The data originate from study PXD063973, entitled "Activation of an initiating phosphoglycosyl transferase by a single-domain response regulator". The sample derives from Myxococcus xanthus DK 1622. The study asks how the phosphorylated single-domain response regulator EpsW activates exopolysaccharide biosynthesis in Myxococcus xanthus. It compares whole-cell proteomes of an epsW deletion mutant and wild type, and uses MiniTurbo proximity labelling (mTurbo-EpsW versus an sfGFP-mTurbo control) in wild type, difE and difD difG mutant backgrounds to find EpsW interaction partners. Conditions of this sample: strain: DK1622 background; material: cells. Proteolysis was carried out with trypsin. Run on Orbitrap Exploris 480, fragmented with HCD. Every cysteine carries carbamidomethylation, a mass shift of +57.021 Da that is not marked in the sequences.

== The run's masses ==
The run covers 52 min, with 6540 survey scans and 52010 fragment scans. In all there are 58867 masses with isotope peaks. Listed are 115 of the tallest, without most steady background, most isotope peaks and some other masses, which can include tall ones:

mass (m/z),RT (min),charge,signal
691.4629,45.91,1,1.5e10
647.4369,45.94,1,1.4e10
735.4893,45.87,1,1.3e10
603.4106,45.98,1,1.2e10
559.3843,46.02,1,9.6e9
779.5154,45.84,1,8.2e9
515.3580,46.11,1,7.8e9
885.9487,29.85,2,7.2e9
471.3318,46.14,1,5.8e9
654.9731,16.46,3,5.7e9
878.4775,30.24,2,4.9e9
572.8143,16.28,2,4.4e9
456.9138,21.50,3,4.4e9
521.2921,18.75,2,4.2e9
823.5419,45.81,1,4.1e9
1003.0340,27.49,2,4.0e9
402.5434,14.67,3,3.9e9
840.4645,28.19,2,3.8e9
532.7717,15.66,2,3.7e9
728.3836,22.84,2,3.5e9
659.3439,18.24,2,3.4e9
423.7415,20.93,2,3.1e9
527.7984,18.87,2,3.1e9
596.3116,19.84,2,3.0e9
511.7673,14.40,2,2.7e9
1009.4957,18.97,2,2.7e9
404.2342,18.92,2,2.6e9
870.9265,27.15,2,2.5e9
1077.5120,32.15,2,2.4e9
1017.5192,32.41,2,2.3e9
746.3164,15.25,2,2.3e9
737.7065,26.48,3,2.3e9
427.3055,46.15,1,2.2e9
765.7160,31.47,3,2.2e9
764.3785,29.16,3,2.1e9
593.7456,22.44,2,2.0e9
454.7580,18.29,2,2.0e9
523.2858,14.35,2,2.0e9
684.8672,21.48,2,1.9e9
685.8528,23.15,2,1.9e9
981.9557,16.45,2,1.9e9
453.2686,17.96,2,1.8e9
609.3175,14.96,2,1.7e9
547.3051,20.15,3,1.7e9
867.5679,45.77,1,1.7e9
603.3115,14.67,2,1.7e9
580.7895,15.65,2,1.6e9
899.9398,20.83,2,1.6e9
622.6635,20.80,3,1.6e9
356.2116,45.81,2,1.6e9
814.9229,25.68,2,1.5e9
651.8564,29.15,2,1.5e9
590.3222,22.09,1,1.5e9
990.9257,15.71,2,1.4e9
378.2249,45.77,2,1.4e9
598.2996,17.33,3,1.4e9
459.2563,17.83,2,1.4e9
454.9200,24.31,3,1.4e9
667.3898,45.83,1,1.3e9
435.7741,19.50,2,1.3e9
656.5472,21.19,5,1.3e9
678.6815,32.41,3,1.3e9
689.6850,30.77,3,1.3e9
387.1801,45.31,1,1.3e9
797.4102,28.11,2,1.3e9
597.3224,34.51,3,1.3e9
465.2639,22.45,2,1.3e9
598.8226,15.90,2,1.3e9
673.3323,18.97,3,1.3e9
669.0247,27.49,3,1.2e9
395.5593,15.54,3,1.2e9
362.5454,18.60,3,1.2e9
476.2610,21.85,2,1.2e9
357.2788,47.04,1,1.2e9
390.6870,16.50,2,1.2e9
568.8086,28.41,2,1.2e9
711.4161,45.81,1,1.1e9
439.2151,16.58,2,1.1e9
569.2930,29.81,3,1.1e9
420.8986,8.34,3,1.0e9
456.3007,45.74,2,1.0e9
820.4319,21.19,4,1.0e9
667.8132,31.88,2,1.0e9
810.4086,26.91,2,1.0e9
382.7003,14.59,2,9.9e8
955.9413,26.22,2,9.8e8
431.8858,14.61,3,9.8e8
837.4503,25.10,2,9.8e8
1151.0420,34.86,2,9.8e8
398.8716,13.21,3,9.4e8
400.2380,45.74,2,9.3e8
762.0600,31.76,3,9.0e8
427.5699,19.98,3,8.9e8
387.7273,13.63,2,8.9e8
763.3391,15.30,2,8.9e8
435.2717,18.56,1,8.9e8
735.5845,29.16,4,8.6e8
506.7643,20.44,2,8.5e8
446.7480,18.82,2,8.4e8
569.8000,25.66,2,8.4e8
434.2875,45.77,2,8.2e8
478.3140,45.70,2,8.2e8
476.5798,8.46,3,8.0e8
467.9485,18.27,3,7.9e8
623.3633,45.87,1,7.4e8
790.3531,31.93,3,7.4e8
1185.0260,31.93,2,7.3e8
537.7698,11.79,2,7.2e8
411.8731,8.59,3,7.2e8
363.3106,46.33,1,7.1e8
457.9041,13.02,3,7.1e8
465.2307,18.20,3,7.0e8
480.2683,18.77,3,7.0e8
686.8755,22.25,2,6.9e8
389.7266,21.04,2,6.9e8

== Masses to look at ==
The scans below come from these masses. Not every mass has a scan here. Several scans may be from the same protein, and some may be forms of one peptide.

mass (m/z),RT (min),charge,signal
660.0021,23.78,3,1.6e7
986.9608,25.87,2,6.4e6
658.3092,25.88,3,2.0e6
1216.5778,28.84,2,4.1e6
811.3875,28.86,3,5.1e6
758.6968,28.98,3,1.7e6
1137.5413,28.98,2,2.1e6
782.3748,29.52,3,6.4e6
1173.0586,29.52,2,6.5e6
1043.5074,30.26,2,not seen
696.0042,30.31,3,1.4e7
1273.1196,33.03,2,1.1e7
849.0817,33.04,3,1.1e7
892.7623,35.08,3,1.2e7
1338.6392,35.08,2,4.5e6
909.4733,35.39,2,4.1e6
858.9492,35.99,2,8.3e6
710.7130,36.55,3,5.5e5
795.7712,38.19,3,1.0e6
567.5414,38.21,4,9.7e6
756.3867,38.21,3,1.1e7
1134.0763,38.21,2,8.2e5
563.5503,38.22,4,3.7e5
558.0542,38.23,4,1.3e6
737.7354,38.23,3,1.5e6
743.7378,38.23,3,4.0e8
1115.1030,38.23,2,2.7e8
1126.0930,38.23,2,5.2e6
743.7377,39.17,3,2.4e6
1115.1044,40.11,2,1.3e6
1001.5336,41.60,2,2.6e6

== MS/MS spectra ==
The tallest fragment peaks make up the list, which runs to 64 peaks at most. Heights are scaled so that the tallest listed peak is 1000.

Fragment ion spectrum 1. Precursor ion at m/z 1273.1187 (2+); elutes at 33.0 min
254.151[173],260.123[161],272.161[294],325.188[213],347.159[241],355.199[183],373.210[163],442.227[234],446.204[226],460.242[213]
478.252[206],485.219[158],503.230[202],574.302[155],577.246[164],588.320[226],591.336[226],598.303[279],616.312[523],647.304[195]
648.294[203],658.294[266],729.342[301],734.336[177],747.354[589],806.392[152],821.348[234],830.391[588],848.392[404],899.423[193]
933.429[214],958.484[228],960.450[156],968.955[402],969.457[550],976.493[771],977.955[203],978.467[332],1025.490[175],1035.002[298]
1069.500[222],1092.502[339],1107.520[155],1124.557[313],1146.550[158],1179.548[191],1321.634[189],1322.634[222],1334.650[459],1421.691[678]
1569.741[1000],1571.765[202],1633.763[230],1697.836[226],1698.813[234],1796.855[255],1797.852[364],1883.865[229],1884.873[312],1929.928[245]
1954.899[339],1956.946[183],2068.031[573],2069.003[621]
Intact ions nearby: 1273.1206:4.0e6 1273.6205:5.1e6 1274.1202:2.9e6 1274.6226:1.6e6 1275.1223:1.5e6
Best hit: VATACLMTKPGGFSPDYSALSTASL
Confidence: 99%
Also possible: none close
From: Phosphoribosyl transferase domain protein (MXAN_1075, Q1DDD8)
Peak annotations: 478.252 is y5, 591.336 is y6, 1124.557 is y11, 1569.741 is y16, 1697.836 is y17, 1929.928 is y19, 272.161 is b3, 503.230 is b5, 616.312 is b6, 747.354 is b7, 848.392 is b8, 976.493 is b9, 1334.650 is b13, 1421.691 is b14, 1633.763 is b16, 1796.855 is b17, 1883.865 is b18, 1954.899 is b19, 977.955 is b19(2+), 373.210 is y4-18, 460.242 is y5-18, 1179.548 is y23-17(2+), 254.151 is b3-18, 325.188 is b4-18, 485.219 is b5-18, 598.303 is b6-18, 729.342 is b7-18, 830.391 is b8-18, 958.484 is b9-18, 933.429 is b18-18(2+), 968.955 is b19-18(2+), 1025.490 is b20-18(2+), 1069.500 is b21-17(2+), 588.320 is a6, 260.123 is internal STA, 446.204 is internal TACL, 647.304 is internal PDYSAL, 969.457 is b19-18(2+) isotope, 1797.852 is b17 isotope, 1884.873 is b18 isotope

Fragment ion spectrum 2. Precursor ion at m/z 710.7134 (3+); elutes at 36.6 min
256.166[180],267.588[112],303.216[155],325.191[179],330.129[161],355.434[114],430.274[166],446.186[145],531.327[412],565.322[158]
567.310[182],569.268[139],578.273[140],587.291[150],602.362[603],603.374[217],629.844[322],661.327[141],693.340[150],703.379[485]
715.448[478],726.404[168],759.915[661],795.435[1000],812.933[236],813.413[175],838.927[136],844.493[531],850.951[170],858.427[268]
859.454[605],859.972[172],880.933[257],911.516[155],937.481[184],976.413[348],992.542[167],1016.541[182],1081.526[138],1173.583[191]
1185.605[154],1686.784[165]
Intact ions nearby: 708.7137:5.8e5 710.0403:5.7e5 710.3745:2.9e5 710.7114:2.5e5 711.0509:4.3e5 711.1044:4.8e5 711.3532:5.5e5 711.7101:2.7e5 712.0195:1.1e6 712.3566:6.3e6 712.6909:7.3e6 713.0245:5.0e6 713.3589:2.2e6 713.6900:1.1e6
Best hit: LIVDDVASSGDTLELATALAR
Confidence: 90%
Also possible: none close
From: Phosphoribosyl transferase domain protein (MXAN_1075, Q1DDD8)
Peak annotations: 430.274 is y4, 531.327 is y5, 602.362 is y6, 715.448 is y7, 844.493 is y8, 726.404 is b7, 1173.583 is b12, 795.435 is b8-18, 256.166 is internal ALA, 330.129 is internal VDD

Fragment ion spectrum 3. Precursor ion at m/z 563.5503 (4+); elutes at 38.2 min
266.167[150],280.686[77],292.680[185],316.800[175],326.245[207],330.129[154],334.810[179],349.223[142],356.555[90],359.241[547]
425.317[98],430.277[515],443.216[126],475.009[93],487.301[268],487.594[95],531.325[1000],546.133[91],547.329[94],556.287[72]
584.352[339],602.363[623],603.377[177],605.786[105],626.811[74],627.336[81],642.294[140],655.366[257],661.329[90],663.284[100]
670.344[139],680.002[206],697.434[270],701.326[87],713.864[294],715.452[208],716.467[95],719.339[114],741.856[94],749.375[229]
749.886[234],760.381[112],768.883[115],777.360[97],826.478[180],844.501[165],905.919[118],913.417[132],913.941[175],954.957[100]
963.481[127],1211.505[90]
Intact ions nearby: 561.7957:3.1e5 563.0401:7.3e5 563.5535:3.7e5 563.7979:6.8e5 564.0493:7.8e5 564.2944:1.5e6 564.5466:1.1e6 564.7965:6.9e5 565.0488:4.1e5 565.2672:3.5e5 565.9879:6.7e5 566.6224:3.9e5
Relative to scan 2, the neutral mass is about 121.05 Da heavier. Shared peaks include scan 2's y4, y5, y6, y7 and y8.
Best hit: VLIVDDVASSGDTLELATALAR with a sodium ion in place of a proton (+21.982 Da) (unlocalised)
Confidence: 90%
Also possible: none close
From: Phosphoribosyl transferase domain protein (MXAN_1075, Q1DDD8)
Peak annotations: 359.241 is y3, 430.277 is y4, 531.325 is y5, 266.167 is y5(2+), 602.363 is y6, 715.452 is y7, 844.501 is y8, 670.344 is y13(2+), 713.864 is y14(2+), 749.375 is y15(2+), 913.941 is y18(2+), 963.481 is y19(2+), 326.245 is b3, 425.317 is b4, 655.366 is b6, 584.352 is y6-18, 292.680 is y6-18(2+), 697.434 is y7-18, 349.223 is y7-18(2+), 826.478 is y8-18, 661.329 is y13-18(2+), 954.957 is y19-17(2+), 330.129 is internal VDD, 443.216 is internal IVDD

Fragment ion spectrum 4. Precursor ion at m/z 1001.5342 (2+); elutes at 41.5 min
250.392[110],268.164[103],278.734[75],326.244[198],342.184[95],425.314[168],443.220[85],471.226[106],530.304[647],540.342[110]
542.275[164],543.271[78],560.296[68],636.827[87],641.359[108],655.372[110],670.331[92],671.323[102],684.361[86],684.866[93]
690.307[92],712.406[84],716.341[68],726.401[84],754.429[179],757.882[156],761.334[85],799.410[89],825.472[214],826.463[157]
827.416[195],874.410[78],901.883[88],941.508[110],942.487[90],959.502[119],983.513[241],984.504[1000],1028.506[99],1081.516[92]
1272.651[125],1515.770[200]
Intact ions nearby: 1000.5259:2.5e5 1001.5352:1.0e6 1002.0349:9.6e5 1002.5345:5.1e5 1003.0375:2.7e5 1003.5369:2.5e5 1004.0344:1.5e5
Relative to scan 3, the neutral mass is about 249.12 Da lighter. The peaks in common include scan 3's b3, b4 and b6.
Best hit: VLIVDDVASSGDTLELATAL
Confidence: 90%
Also possible: none close
From: Phosphoribosyl transferase domain protein (MXAN_1075, Q1DDD8)
Peak annotations: 326.244 is b3, 425.314 is b4, 540.342 is b5, 655.372 is b6, 754.429 is b7, 825.472 is b8, 1272.651 is b13

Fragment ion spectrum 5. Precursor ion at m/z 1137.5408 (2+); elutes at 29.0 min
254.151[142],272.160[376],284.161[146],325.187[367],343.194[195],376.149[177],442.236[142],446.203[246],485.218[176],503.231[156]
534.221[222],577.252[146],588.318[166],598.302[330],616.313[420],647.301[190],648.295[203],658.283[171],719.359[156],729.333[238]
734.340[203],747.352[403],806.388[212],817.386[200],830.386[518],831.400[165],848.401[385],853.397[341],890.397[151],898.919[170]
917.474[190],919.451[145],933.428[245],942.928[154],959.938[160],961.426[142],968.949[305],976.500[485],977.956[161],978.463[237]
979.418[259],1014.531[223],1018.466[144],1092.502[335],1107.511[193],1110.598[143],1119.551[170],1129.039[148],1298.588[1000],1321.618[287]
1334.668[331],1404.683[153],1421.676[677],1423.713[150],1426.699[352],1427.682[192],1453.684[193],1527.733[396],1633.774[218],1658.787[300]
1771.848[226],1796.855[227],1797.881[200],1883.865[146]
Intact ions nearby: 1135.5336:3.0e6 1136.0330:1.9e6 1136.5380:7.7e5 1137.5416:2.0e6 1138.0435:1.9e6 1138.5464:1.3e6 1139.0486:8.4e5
Relative to scan 1, the neutral mass is about 271.16 Da lighter. The peaks in common include scan 1's b8, b9, b13, b14, b16, b17, b18 and b19(2+). Moved by the same mass: scan 1's y11 to 853.397 (y8 here), y16 to 1298.588 (y13 here), y17 to 1426.699 (y14 here), y19 to 1658.787 (y16 here).
Best hit: VATACLMTKPGGFSPDYSALST
Confidence: 99%
Also possible: none close
From: Phosphoribosyl transferase domain protein (MXAN_1075, Q1DDD8)
Peak annotations: 853.397 is y8, 1298.588 is y13, 1426.699 is y14, 1527.733 is y15, 1658.787 is y16, 1771.848 is y17, 272.160 is b3, 343.194 is b4, 503.231 is b5, 616.313 is b6, 747.352 is b7, 848.401 is b8, 976.500 is b9, 1334.668 is b13, 1421.676 is b14, 1633.774 is b16, 817.386 is b16(2+), 1796.855 is b17, 898.919 is b17(2+), 1883.865 is b18, 977.956 is b19(2+), 254.151 is b3-18, 325.187 is b4-18, 485.218 is b5-18, 598.302 is b6-18, 729.333 is b7-18, 830.386 is b8-18, 1404.683 is b14-17, 890.397 is b17-17(2+), 933.428 is b18-18(2+), 968.949 is b19-18(2+), 588.318 is a6, 719.359 is a7, 1129.039 is parent-17(2+), 376.149 is internal PDY, 446.203 is internal PGGFS, 534.221 is internal PDYSA, 647.301 is internal PDYSAL, 978.463 is b19(2+) isotope

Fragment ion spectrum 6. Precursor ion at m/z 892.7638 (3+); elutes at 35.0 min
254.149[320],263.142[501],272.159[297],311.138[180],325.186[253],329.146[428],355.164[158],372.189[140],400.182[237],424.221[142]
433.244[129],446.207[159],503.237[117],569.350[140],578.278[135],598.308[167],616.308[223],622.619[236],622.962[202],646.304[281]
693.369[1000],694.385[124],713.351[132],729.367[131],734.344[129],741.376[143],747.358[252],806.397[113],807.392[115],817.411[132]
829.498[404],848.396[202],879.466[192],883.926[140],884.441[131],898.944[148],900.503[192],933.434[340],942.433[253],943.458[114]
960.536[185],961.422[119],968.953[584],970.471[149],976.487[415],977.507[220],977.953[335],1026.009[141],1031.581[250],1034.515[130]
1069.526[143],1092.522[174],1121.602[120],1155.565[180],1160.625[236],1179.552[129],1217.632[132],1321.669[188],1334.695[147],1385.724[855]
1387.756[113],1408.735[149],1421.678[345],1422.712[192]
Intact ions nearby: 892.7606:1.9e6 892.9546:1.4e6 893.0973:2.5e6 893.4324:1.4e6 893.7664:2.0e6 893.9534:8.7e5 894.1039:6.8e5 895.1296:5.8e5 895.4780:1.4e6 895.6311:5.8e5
Compared with scan 1, the neutral mass is about 131.05 Da heavier. Shared peaks include that scan's b3, b5, b6, b7, b8, b9, b14 and b19(2+).
Best hit: VATACLMTKPGGFSPDYSALSTASLM
Confidence: 90%
Also possible: none close
From: Phosphoribosyl transferase domain protein (MXAN_1075, Q1DDD8)
Peak annotations: 263.142 is y2, 272.159 is b3, 503.237 is b5, 616.308 is b6, 747.358 is b7, 848.396 is b8, 976.487 is b9, 1421.678 is b14, 942.433 is b18(2+), 977.953 is b19(2+), 254.149 is b3-18, 325.186 is b4-18, 598.308 is b6-18, 933.434 is b18-18(2+), 968.953 is b19-18(2+), 446.207 is internal TACL

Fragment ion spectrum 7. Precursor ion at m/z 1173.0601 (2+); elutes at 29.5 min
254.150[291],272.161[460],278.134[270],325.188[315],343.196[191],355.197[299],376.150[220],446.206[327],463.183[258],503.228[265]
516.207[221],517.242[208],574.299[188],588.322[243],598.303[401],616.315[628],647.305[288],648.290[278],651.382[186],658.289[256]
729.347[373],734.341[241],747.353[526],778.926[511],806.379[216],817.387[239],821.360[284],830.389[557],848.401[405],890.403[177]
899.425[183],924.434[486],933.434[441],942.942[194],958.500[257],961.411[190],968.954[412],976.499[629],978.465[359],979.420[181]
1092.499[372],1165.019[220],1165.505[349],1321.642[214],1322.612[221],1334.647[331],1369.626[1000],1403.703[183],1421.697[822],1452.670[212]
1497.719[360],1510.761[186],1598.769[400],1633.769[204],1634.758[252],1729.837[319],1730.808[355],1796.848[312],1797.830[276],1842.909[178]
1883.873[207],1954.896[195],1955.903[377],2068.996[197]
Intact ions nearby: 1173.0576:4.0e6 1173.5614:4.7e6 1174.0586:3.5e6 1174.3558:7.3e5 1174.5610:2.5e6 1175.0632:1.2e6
Relative to scan 5, this peptide measures about 71.04 Da heavier. Recurring here: that scan's b8, b9, b13, b14, b16, b16(2+), b17 and b18. Shifted by that mass: that scan's y8 to 924.434 (y9 here), y13 to 1369.626 (y14 here), y14 to 1497.719 (y15 here), y15 to 1598.769 (y16 here), y16 to 1729.837 (y17 here).
Best hit: VATACLMTKPGGFSPDYSALSTA
Confidence: 99%
Also possible: none close
From: Phosphoribosyl transferase domain protein (MXAN_1075, Q1DDD8)
Peak annotations: 278.134 is y3, 924.434 is y9, 1369.626 is y14, 1497.719 is y15, 1598.769 is y16, 1729.837 is y17, 1842.909 is y18, 272.161 is b3, 343.196 is b4, 503.228 is b5, 616.315 is b6, 747.353 is b7, 848.401 is b8, 976.499 is b9, 1334.647 is b13, 1421.697 is b14, 1633.769 is b16, 817.387 is b16(2+), 1796.848 is b17, 1883.873 is b18, 1954.896 is b19, 254.150 is b3-18, 325.188 is b4-18, 598.303 is b6-18, 729.347 is b7-18, 830.389 is b8-18, 958.500 is b9-18, 1403.703 is b14-18, 890.403 is b17-17(2+), 933.434 is b18-18(2+), 968.954 is b19-18(2+), 588.322 is a6, 376.150 is internal PDY, 446.206 is internal TACL, 463.183 is internal SPDY, 647.305 is internal PDYSAL, 1955.903 is b19 isotope

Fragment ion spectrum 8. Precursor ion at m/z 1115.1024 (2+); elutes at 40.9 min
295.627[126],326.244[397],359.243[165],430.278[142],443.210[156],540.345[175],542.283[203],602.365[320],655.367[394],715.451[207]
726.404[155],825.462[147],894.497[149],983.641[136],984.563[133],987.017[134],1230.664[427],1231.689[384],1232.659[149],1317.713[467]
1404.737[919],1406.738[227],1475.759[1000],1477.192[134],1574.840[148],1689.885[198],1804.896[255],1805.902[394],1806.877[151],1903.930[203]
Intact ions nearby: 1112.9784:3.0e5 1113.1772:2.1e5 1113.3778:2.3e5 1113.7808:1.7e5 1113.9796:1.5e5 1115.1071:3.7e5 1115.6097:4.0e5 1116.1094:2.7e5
Relative to scan 3, the neutral mass is about 21.98 Da lighter. The peaks in common include that scan's b3, b6, y3, y4, y6 and y7.
Best hit: VLIVDDVASSGDTLELATALAR
Confidence: 99%
Also possible: none close
From: Phosphoribosyl transferase domain protein (MXAN_1075, Q1DDD8)
Peak annotations: 359.243 is y3, 430.278 is y4, 602.365 is y6, 715.451 is y7, 1230.664 is y12, 1317.713 is y13, 1404.737 is y14, 1475.759 is y15, 1574.840 is y16, 1689.885 is y17, 1804.896 is y18, 1903.930 is y19, 326.244 is b3, 540.345 is b5, 655.367 is b6, 825.462 is b8, 894.497 is b9-18, 1805.902 is y18 isotope

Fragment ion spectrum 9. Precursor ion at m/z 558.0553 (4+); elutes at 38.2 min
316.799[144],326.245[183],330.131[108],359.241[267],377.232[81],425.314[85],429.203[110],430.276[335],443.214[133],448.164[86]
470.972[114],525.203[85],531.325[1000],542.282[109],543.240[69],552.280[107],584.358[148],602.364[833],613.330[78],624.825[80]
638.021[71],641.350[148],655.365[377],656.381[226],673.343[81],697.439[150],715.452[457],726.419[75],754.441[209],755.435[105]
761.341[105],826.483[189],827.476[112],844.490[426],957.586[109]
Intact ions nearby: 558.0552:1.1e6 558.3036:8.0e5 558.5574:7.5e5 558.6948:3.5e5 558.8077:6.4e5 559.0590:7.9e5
The same neutral mass as scan 8, at another charge, but 3 min earlier. Recurring here: scan 8's b3, b6, y3, y4, y6 and y7.
Best hit: VLIVDDVASSGDTLELATALAR
Confidence: 99%
Also possible: none close
From: Phosphoribosyl transferase domain protein (MXAN_1075, Q1DDD8)
Peak annotations: 359.241 is y3, 430.276 is y4, 531.325 is y5, 602.364 is y6, 715.452 is y7, 844.490 is y8, 957.586 is y9, 326.245 is b3, 425.314 is b4, 655.365 is b6, 754.441 is b7, 584.358 is y6-18, 697.439 is y7-18, 826.483 is y8-18, 827.476 is y8-17, 330.131 is internal VDD, 429.203 is internal VDDV, 443.214 is internal IVDD

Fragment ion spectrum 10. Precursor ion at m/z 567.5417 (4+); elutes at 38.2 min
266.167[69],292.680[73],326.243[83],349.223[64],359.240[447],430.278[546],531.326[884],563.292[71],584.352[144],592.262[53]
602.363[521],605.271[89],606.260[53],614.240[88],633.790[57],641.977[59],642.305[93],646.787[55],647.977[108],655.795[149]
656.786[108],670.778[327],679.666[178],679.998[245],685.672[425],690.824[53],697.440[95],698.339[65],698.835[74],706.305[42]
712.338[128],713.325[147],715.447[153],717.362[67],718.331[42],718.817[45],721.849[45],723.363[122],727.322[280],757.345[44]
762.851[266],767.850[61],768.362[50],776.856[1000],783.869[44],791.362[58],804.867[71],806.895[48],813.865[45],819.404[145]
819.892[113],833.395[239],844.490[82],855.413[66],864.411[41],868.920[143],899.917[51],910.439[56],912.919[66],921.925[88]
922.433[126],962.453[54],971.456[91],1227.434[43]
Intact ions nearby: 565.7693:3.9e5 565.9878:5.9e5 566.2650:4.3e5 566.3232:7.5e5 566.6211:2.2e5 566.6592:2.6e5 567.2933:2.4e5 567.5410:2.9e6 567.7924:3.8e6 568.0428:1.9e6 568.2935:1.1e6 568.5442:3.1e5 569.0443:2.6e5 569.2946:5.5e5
Against scan 9, the neutral mass is about 37.95 Da heavier. Recurring here: that scan's b3, y3, y4, y5, y6, y7 and y8.
Best hit: VLIVDDVASSGDTLELATALAR, carrying a calcium ion in place of two protons (+37.947 Da) at an undetermined site
Confidence: 90%
Also possible: none close
From: Phosphoribosyl transferase domain protein (MXAN_1075, Q1DDD8)
Peak annotations: 359.240 is y3, 430.278 is y4, 531.326 is y5, 266.167 is y5(2+), 602.363 is y6, 715.447 is y7, 844.490 is y8, 721.849 is y14(2+), 806.895 is y16(2+), 864.411 is y17(2+), 921.925 is y18(2+), 971.456 is y19(2+), 326.243 is b3, 584.352 is y6-18, 292.680 is y6-18(2+), 697.440 is y7-18, 349.223 is y7-18(2+), 713.325 is y14-17(2+), 855.413 is y17-18(2+), 912.919 is y18-18(2+), 962.453 is y19-18(2+), 922.433 is y18(2+) isotope

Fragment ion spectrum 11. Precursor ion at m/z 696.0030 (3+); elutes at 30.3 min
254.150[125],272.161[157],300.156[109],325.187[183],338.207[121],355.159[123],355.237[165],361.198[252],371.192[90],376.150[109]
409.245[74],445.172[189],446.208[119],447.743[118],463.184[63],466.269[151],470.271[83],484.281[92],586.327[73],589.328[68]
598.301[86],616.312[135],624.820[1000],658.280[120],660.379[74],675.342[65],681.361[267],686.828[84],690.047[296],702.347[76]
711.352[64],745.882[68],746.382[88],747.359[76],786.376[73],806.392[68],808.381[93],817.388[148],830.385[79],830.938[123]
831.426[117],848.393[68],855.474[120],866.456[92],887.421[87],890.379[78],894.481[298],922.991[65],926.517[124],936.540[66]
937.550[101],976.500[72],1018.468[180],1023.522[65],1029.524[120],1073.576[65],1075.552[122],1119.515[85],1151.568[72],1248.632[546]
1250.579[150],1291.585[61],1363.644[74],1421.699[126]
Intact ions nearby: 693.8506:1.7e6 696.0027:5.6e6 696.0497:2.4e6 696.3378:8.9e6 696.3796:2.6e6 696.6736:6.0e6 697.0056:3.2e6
Compared with scan 5, this peptide measures about 188.08 Da lighter. The peaks in common include scan 5's b3, b6, b7, b8, b9, b14 and b16(2+).
Best hit: VATACLMTKPGGFSPDYSAL
Confidence: 90%
Also possible: none close
From: Phosphoribosyl transferase domain protein (MXAN_1075, Q1DDD8)
Peak annotations: 272.161 is b3, 616.312 is b6, 747.359 is b7, 848.393 is b8, 976.500 is b9, 1421.699 is b14, 711.352 is b14(2+), 817.388 is b16(2+), 254.150 is b3-18, 325.187 is b4-18, 598.301 is b6-18, 830.385 is b8-18, 702.347 is b14-18(2+), 808.381 is b16-18(2+)

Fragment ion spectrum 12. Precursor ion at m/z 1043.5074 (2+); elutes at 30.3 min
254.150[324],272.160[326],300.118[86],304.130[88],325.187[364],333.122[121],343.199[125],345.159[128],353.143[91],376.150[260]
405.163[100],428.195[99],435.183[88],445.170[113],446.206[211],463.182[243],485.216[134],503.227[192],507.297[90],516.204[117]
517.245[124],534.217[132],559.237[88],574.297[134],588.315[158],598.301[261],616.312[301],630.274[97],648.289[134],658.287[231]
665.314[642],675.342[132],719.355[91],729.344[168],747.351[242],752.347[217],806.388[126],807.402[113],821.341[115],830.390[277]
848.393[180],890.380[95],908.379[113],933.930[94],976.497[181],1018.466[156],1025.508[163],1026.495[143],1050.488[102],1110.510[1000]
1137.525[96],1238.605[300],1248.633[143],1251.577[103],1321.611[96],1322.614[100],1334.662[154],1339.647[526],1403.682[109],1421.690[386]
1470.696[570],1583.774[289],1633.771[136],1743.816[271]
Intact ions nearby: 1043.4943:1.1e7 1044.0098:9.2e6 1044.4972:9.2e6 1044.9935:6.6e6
Same neutral mass as scan 11, in a different charge state and at about the same time. Recurring here: scan 11's b3, b6, b7, b8, b9 and b14.
Best hit: VATACLMTKPGGFSPDYSAL
Confidence: 99%
Also possible: none close
From: Phosphoribosyl transferase domain protein (MXAN_1075, Q1DDD8)
Peak annotations: 665.314 is y6, 752.347 is y7, 1110.510 is y11, 1238.605 is y12, 1339.647 is y13, 1470.696 is y14, 1583.774 is y15, 1743.816 is y16, 272.160 is b3, 343.199 is b4, 503.227 is b5, 616.312 is b6, 747.351 is b7, 848.393 is b8, 976.497 is b9, 1334.662 is b13, 1421.690 is b14, 1633.771 is b16, 1322.614 is y13-17, 254.150 is b3-18, 325.187 is b4-18, 485.216 is b5-18, 598.301 is b6-18, 729.344 is b7-18, 830.390 is b8-18, 1403.682 is b14-18, 933.930 is b18-17(2+), 588.315 is a6, 719.355 is a7, 300.118 is internal SPD, 333.122 is internal TAC, 345.159 is internal ACL, 376.150 is internal PDY, 405.163 is internal CLM, 446.206 is internal TACL, 463.182 is internal SPDY, 534.217 is internal PDYSA

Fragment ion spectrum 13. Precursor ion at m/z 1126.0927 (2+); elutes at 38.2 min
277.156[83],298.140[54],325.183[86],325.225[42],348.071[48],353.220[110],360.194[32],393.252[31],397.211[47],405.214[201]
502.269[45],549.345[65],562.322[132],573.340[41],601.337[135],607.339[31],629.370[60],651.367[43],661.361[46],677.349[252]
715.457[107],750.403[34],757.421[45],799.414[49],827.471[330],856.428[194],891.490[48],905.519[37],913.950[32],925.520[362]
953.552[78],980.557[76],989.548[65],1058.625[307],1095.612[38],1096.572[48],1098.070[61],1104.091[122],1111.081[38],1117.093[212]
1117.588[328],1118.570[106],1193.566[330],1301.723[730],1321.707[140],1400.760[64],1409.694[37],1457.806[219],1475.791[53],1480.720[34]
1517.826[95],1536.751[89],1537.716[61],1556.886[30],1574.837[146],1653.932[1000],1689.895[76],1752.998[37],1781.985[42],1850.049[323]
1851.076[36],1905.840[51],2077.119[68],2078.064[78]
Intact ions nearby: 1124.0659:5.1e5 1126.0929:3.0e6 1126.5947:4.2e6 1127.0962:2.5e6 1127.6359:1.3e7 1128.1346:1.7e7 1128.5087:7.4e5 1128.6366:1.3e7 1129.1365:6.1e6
Best hit: VLIVDDVASSGDTLELATALAR, carrying a sodium ion in place of a proton (+21.982 Da) at an undetermined site
Confidence: 40%
Also possible: another sequence or form (confidence 60%)
From: Phosphoribosyl transferase domain protein (MXAN_1075, Q1DDD8), if the peptide is right
Peak annotations: 715.457 is y7, 1058.625 is y10, 1475.791 is y15, 1574.837 is y16, 1689.895 is y17, 913.950 is y18(2+), 562.322 is b5, 677.349 is b6, 1193.566 is b12, 1536.751 is b15, 2077.119 is b21, 827.471 is y8-17, 607.339 is y12-17(2+), 1117.093 is parent-18(2+), 1117.588 is parent-17(2+)

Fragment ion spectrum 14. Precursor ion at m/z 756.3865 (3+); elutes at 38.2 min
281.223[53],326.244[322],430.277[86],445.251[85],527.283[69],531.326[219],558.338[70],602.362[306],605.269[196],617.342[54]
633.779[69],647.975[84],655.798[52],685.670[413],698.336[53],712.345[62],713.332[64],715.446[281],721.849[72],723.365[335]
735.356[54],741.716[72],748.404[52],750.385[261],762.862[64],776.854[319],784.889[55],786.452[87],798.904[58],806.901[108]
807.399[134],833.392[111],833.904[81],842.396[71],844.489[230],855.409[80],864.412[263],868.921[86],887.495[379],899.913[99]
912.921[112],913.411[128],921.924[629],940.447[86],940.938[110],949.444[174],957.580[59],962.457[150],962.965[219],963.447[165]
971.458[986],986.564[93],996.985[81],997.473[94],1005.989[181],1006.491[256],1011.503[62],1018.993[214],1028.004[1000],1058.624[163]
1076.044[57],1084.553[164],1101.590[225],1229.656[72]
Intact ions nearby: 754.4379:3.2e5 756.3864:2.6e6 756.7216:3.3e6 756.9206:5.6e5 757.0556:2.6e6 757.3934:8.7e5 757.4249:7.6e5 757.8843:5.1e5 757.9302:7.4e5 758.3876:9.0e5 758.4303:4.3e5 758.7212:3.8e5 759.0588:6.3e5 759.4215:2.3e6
The same neutral mass as scan 10, in a different charge state and at about the same time. Shared peaks include that scan's y6, y7, y8, y14(2+), y16(2+), y17(2+), y18(2+) and y19(2+).
Best hit: VLIVDDVASSGDTLELATALAR + a calcium ion in place of two protons (+37.947 Da) (site open)
Confidence: 90%
Also possible: none close
From: Phosphoribosyl transferase domain protein (MXAN_1075, Q1DDD8)
Peak annotations: 430.277 is y4, 531.326 is y5, 602.362 is y6, 715.446 is y7, 844.489 is y8, 957.580 is y9, 1058.624 is y10, 721.849 is y14(2+), 806.901 is y16(2+), 864.412 is y17(2+), 921.924 is y18(2+), 971.458 is y19(2+), 647.975 is y19(3+), 1028.004 is y20(2+), 685.670 is y20(3+), 1084.553 is y21(2+), 723.365 is y21(3+), 326.244 is b3, 713.332 is y14-17(2+), 855.409 is y17-18(2+), 912.921 is y18-18(2+), 913.411 is y18-17(2+), 962.457 is y19-18(2+), 1018.993 is y20-18(2+), 1076.044 is y21-17(2+), 750.385 is parent-18(3+), 807.399 is y16(2+) isotope, 962.965 is y19-18(2+) isotope

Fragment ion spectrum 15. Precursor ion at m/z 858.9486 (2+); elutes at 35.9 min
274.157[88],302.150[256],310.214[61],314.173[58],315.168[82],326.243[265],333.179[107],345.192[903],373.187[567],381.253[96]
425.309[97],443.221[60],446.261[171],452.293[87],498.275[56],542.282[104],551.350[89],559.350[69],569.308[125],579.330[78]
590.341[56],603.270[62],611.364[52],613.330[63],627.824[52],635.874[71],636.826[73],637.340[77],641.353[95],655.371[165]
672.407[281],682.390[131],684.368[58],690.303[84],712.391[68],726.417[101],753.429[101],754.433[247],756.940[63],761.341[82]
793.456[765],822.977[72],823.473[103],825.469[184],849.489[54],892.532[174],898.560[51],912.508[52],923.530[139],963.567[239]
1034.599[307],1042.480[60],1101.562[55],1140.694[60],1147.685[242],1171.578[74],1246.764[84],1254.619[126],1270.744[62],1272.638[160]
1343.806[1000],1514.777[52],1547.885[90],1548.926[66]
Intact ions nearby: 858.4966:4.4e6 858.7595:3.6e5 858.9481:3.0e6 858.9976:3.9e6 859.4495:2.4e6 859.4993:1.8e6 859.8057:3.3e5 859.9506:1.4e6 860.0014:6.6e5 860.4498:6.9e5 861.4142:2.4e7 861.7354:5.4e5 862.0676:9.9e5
Against scan 4, the neutral mass is about 285.17 Da lighter. The peaks in common include that scan's b3, b4, b6, b7, b8 and b13.
Best hit: VLIVDDVASSGDTLELA
Confidence: 99%
Also possible: none close
From: Phosphoribosyl transferase domain protein (MXAN_1075, Q1DDD8)
Peak annotations: 326.243 is b3, 425.309 is b4, 655.371 is b6, 754.433 is b7, 825.469 is b8, 912.508 is b9, 1171.578 is b12, 1272.638 is b13, 1514.777 is b15, 314.173 is y3-18, 1254.619 is b13-18

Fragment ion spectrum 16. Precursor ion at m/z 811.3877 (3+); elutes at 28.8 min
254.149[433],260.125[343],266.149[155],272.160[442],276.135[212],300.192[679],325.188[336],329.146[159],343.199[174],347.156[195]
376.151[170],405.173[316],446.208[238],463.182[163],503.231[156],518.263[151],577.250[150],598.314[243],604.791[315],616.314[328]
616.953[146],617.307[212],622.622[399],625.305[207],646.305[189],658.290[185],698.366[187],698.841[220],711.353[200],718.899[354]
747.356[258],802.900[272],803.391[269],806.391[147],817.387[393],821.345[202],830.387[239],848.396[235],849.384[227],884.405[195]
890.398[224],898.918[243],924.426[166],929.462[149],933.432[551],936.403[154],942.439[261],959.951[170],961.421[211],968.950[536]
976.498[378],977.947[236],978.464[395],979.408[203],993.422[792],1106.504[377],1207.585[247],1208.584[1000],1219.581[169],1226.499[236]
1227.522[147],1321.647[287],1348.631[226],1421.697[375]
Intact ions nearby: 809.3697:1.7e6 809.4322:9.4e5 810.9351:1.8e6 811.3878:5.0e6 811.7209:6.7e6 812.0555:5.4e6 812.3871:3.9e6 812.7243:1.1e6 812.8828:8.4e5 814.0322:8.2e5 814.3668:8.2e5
Against scan 7, the neutral mass is about 87.04 Da heavier. Shared peaks include scan 7's b4, b5, b6, b7, b8, b9, b14 and b16(2+).
Best hit: VATACLMTKPGGFSPDYSALSTAS
Confidence: 99%
Also possible: none close
From: Phosphoribosyl transferase domain protein (MXAN_1075, Q1DDD8)
Peak annotations: 272.160 is b3, 343.199 is b4, 503.231 is b5, 616.314 is b6, 747.356 is b7, 848.396 is b8, 976.498 is b9, 1421.697 is b14, 711.353 is b14(2+), 817.387 is b16(2+), 898.918 is b17(2+), 942.439 is b18(2+), 977.947 is b19(2+), 260.125 is y3-18, 347.156 is y4-18, 254.149 is b3-18, 325.188 is b4-18, 830.387 is b8-18, 890.398 is b17-17(2+), 933.432 is b18-18(2+), 968.950 is b19-18(2+), 376.151 is internal PDY, 446.208 is internal TACL, 463.182 is internal SPDY

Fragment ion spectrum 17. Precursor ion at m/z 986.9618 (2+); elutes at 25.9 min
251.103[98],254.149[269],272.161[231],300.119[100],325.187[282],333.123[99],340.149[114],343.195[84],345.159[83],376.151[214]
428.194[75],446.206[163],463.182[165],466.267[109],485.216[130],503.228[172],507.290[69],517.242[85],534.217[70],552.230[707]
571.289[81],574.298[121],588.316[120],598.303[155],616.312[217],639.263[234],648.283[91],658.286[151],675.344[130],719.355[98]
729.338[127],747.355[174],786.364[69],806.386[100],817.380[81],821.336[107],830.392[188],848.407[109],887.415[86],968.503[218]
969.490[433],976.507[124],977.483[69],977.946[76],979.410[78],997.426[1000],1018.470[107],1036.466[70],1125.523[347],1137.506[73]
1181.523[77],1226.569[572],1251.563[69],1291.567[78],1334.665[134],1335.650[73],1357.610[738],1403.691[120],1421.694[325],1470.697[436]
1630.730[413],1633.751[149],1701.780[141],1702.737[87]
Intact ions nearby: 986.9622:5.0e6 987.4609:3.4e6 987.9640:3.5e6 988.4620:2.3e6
Compared with scan 11, this peptide measures about 113.08 Da lighter. The peaks in common include scan 11's b3, b6, b7, b8 and b14.
Best hit: VATACLMTKPGGFSPDYSA
Confidence: 99%
Also possible: none close
From: Phosphoribosyl transferase domain protein (MXAN_1075, Q1DDD8)
Peak annotations: 340.149 is y3, 552.230 is y5, 639.263 is y6, 997.426 is y10, 1125.523 is y11, 1226.569 is y12, 1357.610 is y13, 1470.697 is y14, 1630.730 is y15, 1701.780 is y16, 272.161 is b3, 343.195 is b4, 503.228 is b5, 616.312 is b6, 747.355 is b7, 848.407 is b8, 1334.665 is b13, 1421.694 is b14, 534.217 is y5-18, 979.410 is y10-18, 254.149 is b3-18, 325.187 is b4-18, 485.216 is b5-18, 598.303 is b6-18, 729.338 is b7-18, 830.392 is b8-18, 1403.691 is b14-18, 588.316 is a6, 719.355 is a7, 251.103 is internal YS, 300.119 is internal SPD, 333.123 is internal TAC, 345.159 is internal ACL, 376.151 is internal PDY, 446.206 is internal TACL, 463.182 is internal SPDY

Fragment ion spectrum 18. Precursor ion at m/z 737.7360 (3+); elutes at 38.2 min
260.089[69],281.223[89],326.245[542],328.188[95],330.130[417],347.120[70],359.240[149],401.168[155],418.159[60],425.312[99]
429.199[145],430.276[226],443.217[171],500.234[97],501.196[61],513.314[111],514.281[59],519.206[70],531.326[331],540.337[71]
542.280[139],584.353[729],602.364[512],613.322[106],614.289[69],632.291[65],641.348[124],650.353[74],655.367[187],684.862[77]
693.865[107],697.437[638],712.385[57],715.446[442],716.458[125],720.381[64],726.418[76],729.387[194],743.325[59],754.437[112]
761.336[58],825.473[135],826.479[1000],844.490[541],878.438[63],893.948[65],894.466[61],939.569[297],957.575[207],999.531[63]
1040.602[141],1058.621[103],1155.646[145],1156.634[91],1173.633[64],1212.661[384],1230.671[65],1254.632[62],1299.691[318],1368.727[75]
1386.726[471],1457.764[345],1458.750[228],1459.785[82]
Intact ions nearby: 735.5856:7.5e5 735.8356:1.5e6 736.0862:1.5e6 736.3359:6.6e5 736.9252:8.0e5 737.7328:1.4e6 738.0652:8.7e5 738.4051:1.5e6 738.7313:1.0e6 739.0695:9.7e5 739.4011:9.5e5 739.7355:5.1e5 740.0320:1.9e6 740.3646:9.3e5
Best hit: unknown

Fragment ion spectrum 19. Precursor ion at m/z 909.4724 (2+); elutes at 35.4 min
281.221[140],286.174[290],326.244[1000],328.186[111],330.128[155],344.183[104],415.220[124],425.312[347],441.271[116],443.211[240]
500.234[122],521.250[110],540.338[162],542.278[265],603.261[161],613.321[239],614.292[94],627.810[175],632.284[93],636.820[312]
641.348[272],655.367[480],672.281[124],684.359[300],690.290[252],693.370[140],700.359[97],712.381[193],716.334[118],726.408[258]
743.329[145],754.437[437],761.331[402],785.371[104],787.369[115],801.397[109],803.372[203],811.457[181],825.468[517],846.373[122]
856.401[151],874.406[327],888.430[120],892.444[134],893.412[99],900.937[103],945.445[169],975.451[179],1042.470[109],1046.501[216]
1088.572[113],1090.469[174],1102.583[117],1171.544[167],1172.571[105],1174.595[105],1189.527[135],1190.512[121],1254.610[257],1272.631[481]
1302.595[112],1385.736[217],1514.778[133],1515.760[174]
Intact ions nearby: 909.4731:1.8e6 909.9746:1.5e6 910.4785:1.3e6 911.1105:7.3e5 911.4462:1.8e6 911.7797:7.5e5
Relative to scan 15, this peptide measures about 101.05 Da heavier. Shared peaks include scan 15's b3, b4, b6, b7, b8, b13 and b15.
Best hit: VLIVDDVASSGDTLELAT
Confidence: 99%
Also possible: none close
From: Phosphoribosyl transferase domain protein (MXAN_1075, Q1DDD8)
Peak annotations: 326.244 is b3, 425.312 is b4, 540.338 is b5, 655.367 is b6, 754.437 is b7, 825.468 is b8, 1272.631 is b13, 1385.736 is b14, 1514.778 is b15, 286.174 is y3-18, 415.220 is y4-18, 801.397 is y8-18, 888.430 is y9-18, 975.451 is y10-18, 1046.501 is y11-18, 1254.610 is b13-18, 328.186 is internal IVD, 330.128 is internal VDD, 344.183 is internal TLE, 441.271 is internal LIVD, 443.211 is internal IVDD

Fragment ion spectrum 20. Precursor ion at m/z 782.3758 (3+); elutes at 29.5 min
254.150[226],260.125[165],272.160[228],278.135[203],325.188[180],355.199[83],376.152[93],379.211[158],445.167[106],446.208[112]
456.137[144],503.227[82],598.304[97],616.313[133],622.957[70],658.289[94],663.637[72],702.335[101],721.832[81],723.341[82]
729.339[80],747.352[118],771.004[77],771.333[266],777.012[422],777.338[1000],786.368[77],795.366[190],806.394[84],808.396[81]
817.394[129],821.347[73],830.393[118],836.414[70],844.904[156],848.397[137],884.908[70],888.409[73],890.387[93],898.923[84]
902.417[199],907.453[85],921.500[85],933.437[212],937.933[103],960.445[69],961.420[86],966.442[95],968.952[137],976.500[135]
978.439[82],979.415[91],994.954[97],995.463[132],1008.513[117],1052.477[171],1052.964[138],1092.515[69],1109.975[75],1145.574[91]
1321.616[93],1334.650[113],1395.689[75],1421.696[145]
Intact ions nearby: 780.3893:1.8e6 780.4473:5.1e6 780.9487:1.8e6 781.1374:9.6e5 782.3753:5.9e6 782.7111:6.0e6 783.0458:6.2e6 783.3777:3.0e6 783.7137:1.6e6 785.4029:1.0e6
The same neutral mass as scan 7, at another charge and at about the same time. Shared peaks include that scan's b6, b7, b8, b9, b13, b14, b16(2+) and y3.
Best hit: VATACLMTKPGGFSPDYSALSTA
Confidence: 99%
Also possible: none close
From: Phosphoribosyl transferase domain protein (MXAN_1075, Q1DDD8)
Peak annotations: 278.135 is y3, 272.160 is b3, 503.227 is b5, 616.313 is b6, 747.352 is b7, 848.397 is b8, 976.500 is b9, 1334.650 is b13, 1421.696 is b14, 817.394 is b16(2+), 898.923 is b17(2+), 260.125 is y3-18, 254.150 is b3-18, 325.188 is b4-18, 598.304 is b6-18, 729.339 is b7-18, 830.393 is b8-18, 702.335 is b14-18(2+), 808.396 is b16-18(2+), 933.437 is b18-18(2+), 968.952 is b19-18(2+), 376.152 is internal PDY, 446.208 is internal TACL

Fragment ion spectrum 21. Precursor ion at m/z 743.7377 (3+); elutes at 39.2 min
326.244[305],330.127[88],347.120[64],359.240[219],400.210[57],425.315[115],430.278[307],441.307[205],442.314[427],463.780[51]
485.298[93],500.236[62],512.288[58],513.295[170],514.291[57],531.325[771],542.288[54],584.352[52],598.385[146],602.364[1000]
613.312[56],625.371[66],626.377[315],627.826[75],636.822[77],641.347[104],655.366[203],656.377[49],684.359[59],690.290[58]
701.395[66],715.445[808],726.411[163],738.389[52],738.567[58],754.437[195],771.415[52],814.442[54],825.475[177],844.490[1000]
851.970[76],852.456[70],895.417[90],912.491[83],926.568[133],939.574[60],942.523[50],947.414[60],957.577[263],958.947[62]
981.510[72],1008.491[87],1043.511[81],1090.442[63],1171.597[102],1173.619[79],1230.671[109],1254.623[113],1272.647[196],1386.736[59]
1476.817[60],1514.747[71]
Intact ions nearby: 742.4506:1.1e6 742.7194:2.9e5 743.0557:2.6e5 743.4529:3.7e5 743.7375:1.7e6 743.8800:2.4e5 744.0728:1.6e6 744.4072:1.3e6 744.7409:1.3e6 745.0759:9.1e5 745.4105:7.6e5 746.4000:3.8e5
Same neutral mass as scan 9, in a different charge state. Shared peaks include scan 9's b7, y3, y4, y5, y6, y7, y8 and y9.
Best hit: VLIVDDVASSGDTLELATALAR
Confidence: 99%
Also possible: none close
From: Phosphoribosyl transferase domain protein (MXAN_1075, Q1DDD8)
Peak annotations: 359.240 is y3, 430.278 is y4, 531.325 is y5, 602.364 is y6, 715.445 is y7, 844.490 is y8, 957.577 is y9, 1230.671 is y12, 738.389 is y15(2+), 326.244 is b3, 425.315 is b4, 655.366 is b6, 754.437 is b7, 825.475 is b8, 1171.597 is b12, 1272.647 is b13, 1514.747 is b15, 514.291 is y5-17, 584.352 is y6-18, 939.574 is y9-18, 1386.736 is y14-18, 1254.623 is b13-18, 330.127 is internal VDD, 347.120 is internal SSGD

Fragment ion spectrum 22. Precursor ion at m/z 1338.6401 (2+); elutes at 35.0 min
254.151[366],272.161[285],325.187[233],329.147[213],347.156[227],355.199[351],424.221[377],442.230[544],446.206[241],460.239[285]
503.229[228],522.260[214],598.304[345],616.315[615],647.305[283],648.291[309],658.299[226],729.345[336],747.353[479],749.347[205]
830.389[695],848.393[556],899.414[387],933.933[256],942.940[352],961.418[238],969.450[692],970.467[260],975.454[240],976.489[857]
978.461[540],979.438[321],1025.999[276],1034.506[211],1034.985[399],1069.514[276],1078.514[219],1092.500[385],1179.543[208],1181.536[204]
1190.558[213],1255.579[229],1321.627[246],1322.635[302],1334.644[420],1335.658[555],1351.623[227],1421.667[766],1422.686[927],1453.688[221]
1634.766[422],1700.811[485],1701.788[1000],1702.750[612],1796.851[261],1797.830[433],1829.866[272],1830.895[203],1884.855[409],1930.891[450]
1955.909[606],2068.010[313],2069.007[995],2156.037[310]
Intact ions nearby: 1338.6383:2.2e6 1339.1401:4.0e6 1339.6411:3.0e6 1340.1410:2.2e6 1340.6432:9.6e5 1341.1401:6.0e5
The same neutral mass as scan 6, at another charge and at about the same time. Shared peaks include scan 6's b3, b5, b6, b7, b8, b9 and b14.
Best hit: VATACLMTKPGGFSPDYSALSTASLM
Confidence: 90%
Also possible: none close
From: Phosphoribosyl transferase domain protein (MXAN_1075, Q1DDD8)
Peak annotations: 522.260 is y5, 1255.579 is y12, 1700.811 is y17, 272.161 is b3, 503.229 is b5, 616.315 is b6, 747.353 is b7, 848.393 is b8, 976.489 is b9, 1334.644 is b13, 1421.667 is b14, 1796.851 is b17, 2068.010 is b20, 1034.506 is b20(2+), 2156.037 is y21-18, 1078.514 is y21-18(2+), 254.151 is b3-18, 325.187 is b4-18, 598.304 is b6-18, 729.345 is b7-18, 830.389 is b8-18, 933.933 is b18-17(2+), 969.450 is b19-17(2+), 1025.999 is b20-17(2+), 1069.514 is b21-17(2+), 347.156 is internal STAS, 446.206 is internal TACL, 647.305 is internal PDYSAL, 1335.658 is b13 isotope

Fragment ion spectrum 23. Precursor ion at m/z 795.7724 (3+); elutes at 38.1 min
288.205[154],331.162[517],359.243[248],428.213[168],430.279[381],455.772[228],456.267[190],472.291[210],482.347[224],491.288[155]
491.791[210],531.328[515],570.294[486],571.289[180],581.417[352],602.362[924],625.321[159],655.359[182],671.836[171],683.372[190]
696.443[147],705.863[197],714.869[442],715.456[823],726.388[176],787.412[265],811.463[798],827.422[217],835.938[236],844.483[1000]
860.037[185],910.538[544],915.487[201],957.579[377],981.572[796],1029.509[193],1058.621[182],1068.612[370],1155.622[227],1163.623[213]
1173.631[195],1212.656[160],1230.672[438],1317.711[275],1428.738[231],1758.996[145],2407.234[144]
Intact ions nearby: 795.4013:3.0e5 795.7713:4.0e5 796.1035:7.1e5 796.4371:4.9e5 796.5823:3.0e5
Against scan 9, the neutral mass is about 156.10 Da heavier. The peaks in common include that scan's y3, y4, y5, y6, y7, y8 and y9. Shifted by that mass: that scan's b3 to 482.347 (b4 here), b4 to 581.417 (b5 here), b6 to 811.463 (b7 here), b7 to 910.538 (b8 here).
Best hit: RVLIVDDVASSGDTLELATALAR
Confidence: 99%
Also possible: none close
From: Phosphoribosyl transferase domain protein (MXAN_1075, Q1DDD8)
Peak annotations: 359.243 is y3, 430.279 is y4, 531.328 is y5, 602.362 is y6, 715.456 is y7, 844.483 is y8, 957.579 is y9, 1058.621 is y10, 1173.631 is y11, 1230.672 is y12, 1317.711 is y13, 482.347 is b4, 581.417 is b5, 696.443 is b6, 811.463 is b7, 910.538 is b8, 455.772 is b8(2+), 981.572 is b9, 491.288 is b9(2+), 1068.612 is b10, 1155.622 is b11, 1212.656 is b12, 1428.738 is b14, 714.869 is b14(2+), 835.938 is b16(2+), 705.863 is b14-18(2+), 827.422 is b16-17(2+)

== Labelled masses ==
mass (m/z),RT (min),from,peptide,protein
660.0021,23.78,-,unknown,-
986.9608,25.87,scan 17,VATACLMTKPGGFSPDYSA,Phosphoribosyl transferase domain protein (Q1DDD8)
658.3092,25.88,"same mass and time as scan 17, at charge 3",VATACLMTKPGGFSPDYSA,Phosphoribosyl transferase domain protein (Q1DDD8)
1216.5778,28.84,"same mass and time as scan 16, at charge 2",VATACLMTKPGGFSPDYSALSTAS,Phosphoribosyl transferase domain protein (Q1DDD8)
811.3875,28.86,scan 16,VATACLMTKPGGFSPDYSALSTAS,Phosphoribosyl transferase domain protein (Q1DDD8)
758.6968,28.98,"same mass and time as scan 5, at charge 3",VATACLMTKPGGFSPDYSALST,Phosphoribosyl transferase domain protein (Q1DDD8)
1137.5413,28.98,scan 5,VATACLMTKPGGFSPDYSALST,Phosphoribosyl transferase domain protein (Q1DDD8)
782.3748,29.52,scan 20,VATACLMTKPGGFSPDYSALSTA,Phosphoribosyl transferase domain protein (Q1DDD8)
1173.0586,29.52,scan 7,VATACLMTKPGGFSPDYSALSTA,Phosphoribosyl transferase domain protein (Q1DDD8)
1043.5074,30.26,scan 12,VATACLMTKPGGFSPDYSAL,Phosphoribosyl transferase domain protein (Q1DDD8)
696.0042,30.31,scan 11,VATACLMTKPGGFSPDYSAL,Phosphoribosyl transferase domain protein (Q1DDD8)
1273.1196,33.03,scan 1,VATACLMTKPGGFSPDYSALSTASL,Phosphoribosyl transferase domain protein (Q1DDD8)
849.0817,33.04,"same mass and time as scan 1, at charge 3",VATACLMTKPGGFSPDYSALSTASL,Phosphoribosyl transferase domain protein (Q1DDD8)
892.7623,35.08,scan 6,VATACLMTKPGGFSPDYSALSTASLM,Phosphoribosyl transferase domain protein (Q1DDD8)
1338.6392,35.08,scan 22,VATACLMTKPGGFSPDYSALSTASLM,Phosphoribosyl transferase domain protein (Q1DDD8)
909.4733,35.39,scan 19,VLIVDDVASSGDTLELAT,Phosphoribosyl transferase domain protein (Q1DDD8)
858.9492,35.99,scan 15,VLIVDDVASSGDTLELA,Phosphoribosyl transferase domain protein (Q1DDD8)
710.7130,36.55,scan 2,LIVDDVASSGDTLELATALAR,Phosphoribosyl transferase domain protein (Q1DDD8)
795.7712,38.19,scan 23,RVLIVDDVASSGDTLELATALAR,Phosphoribosyl transferase domain protein (Q1DDD8)
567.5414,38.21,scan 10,"VLIVDDVASSGDTLELATALAR, carrying a calcium ion in place of two protons (+37.947 Da) at an undetermined site",Phosphoribosyl transferase domain protein (Q1DDD8)
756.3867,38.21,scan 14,"VLIVDDVASSGDTLELATALAR and a calcium ion in place of two protons (+37.947 Da), position not fixed by the fragments",Phosphoribosyl transferase domain protein (Q1DDD8)
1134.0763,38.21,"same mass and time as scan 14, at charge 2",VLIVDDVASSGDTLELATALAR with a calcium ion in place of two protons (+37.947 Da) (unlocalised),Phosphoribosyl transferase domain protein (Q1DDD8)
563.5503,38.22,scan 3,"VLIVDDVASSGDTLELATALAR plus a sodium ion in place of a proton (+21.982 Da), site not determined",Phosphoribosyl transferase domain protein (Q1DDD8)
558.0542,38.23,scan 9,VLIVDDVASSGDTLELATALAR,Phosphoribosyl transferase domain protein (Q1DDD8)
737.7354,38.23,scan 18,unknown,-
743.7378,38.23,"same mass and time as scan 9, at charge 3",VLIVDDVASSGDTLELATALAR,Phosphoribosyl transferase domain protein (Q1DDD8)
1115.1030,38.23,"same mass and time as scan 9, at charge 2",VLIVDDVASSGDTLELATALAR,Phosphoribosyl transferase domain protein (Q1DDD8)
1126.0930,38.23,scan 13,VLIVDDVASSGDTLELATALAR with a sodium ion in place of a proton (+21.982 Da); the site is not settled (only a guess),"Phosphoribosyl transferase domain protein (Q1DDD8), if the peptide is right"
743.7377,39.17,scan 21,VLIVDDVASSGDTLELATALAR,Phosphoribosyl transferase domain protein (Q1DDD8)
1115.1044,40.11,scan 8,VLIVDDVASSGDTLELATALAR,Phosphoribosyl transferase domain protein (Q1DDD8)
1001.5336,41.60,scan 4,VLIVDDVASSGDTLELATAL,Phosphoribosyl transferase domain protein (Q1DDD8)

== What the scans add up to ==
- Scans 1, 2, 3, 4, 5, 6, 7, 8, 9, 10, 11, 12, 14, 15, 16, 17, 19, 20, 21, 22 and 23: 13 peptides of Phosphoribosyl transferase domain protein (MXAN_1075, Q1DDD8). These scans cover residues 169-191 and 198-223 of its 247 residues. Scan 13 may belong here too.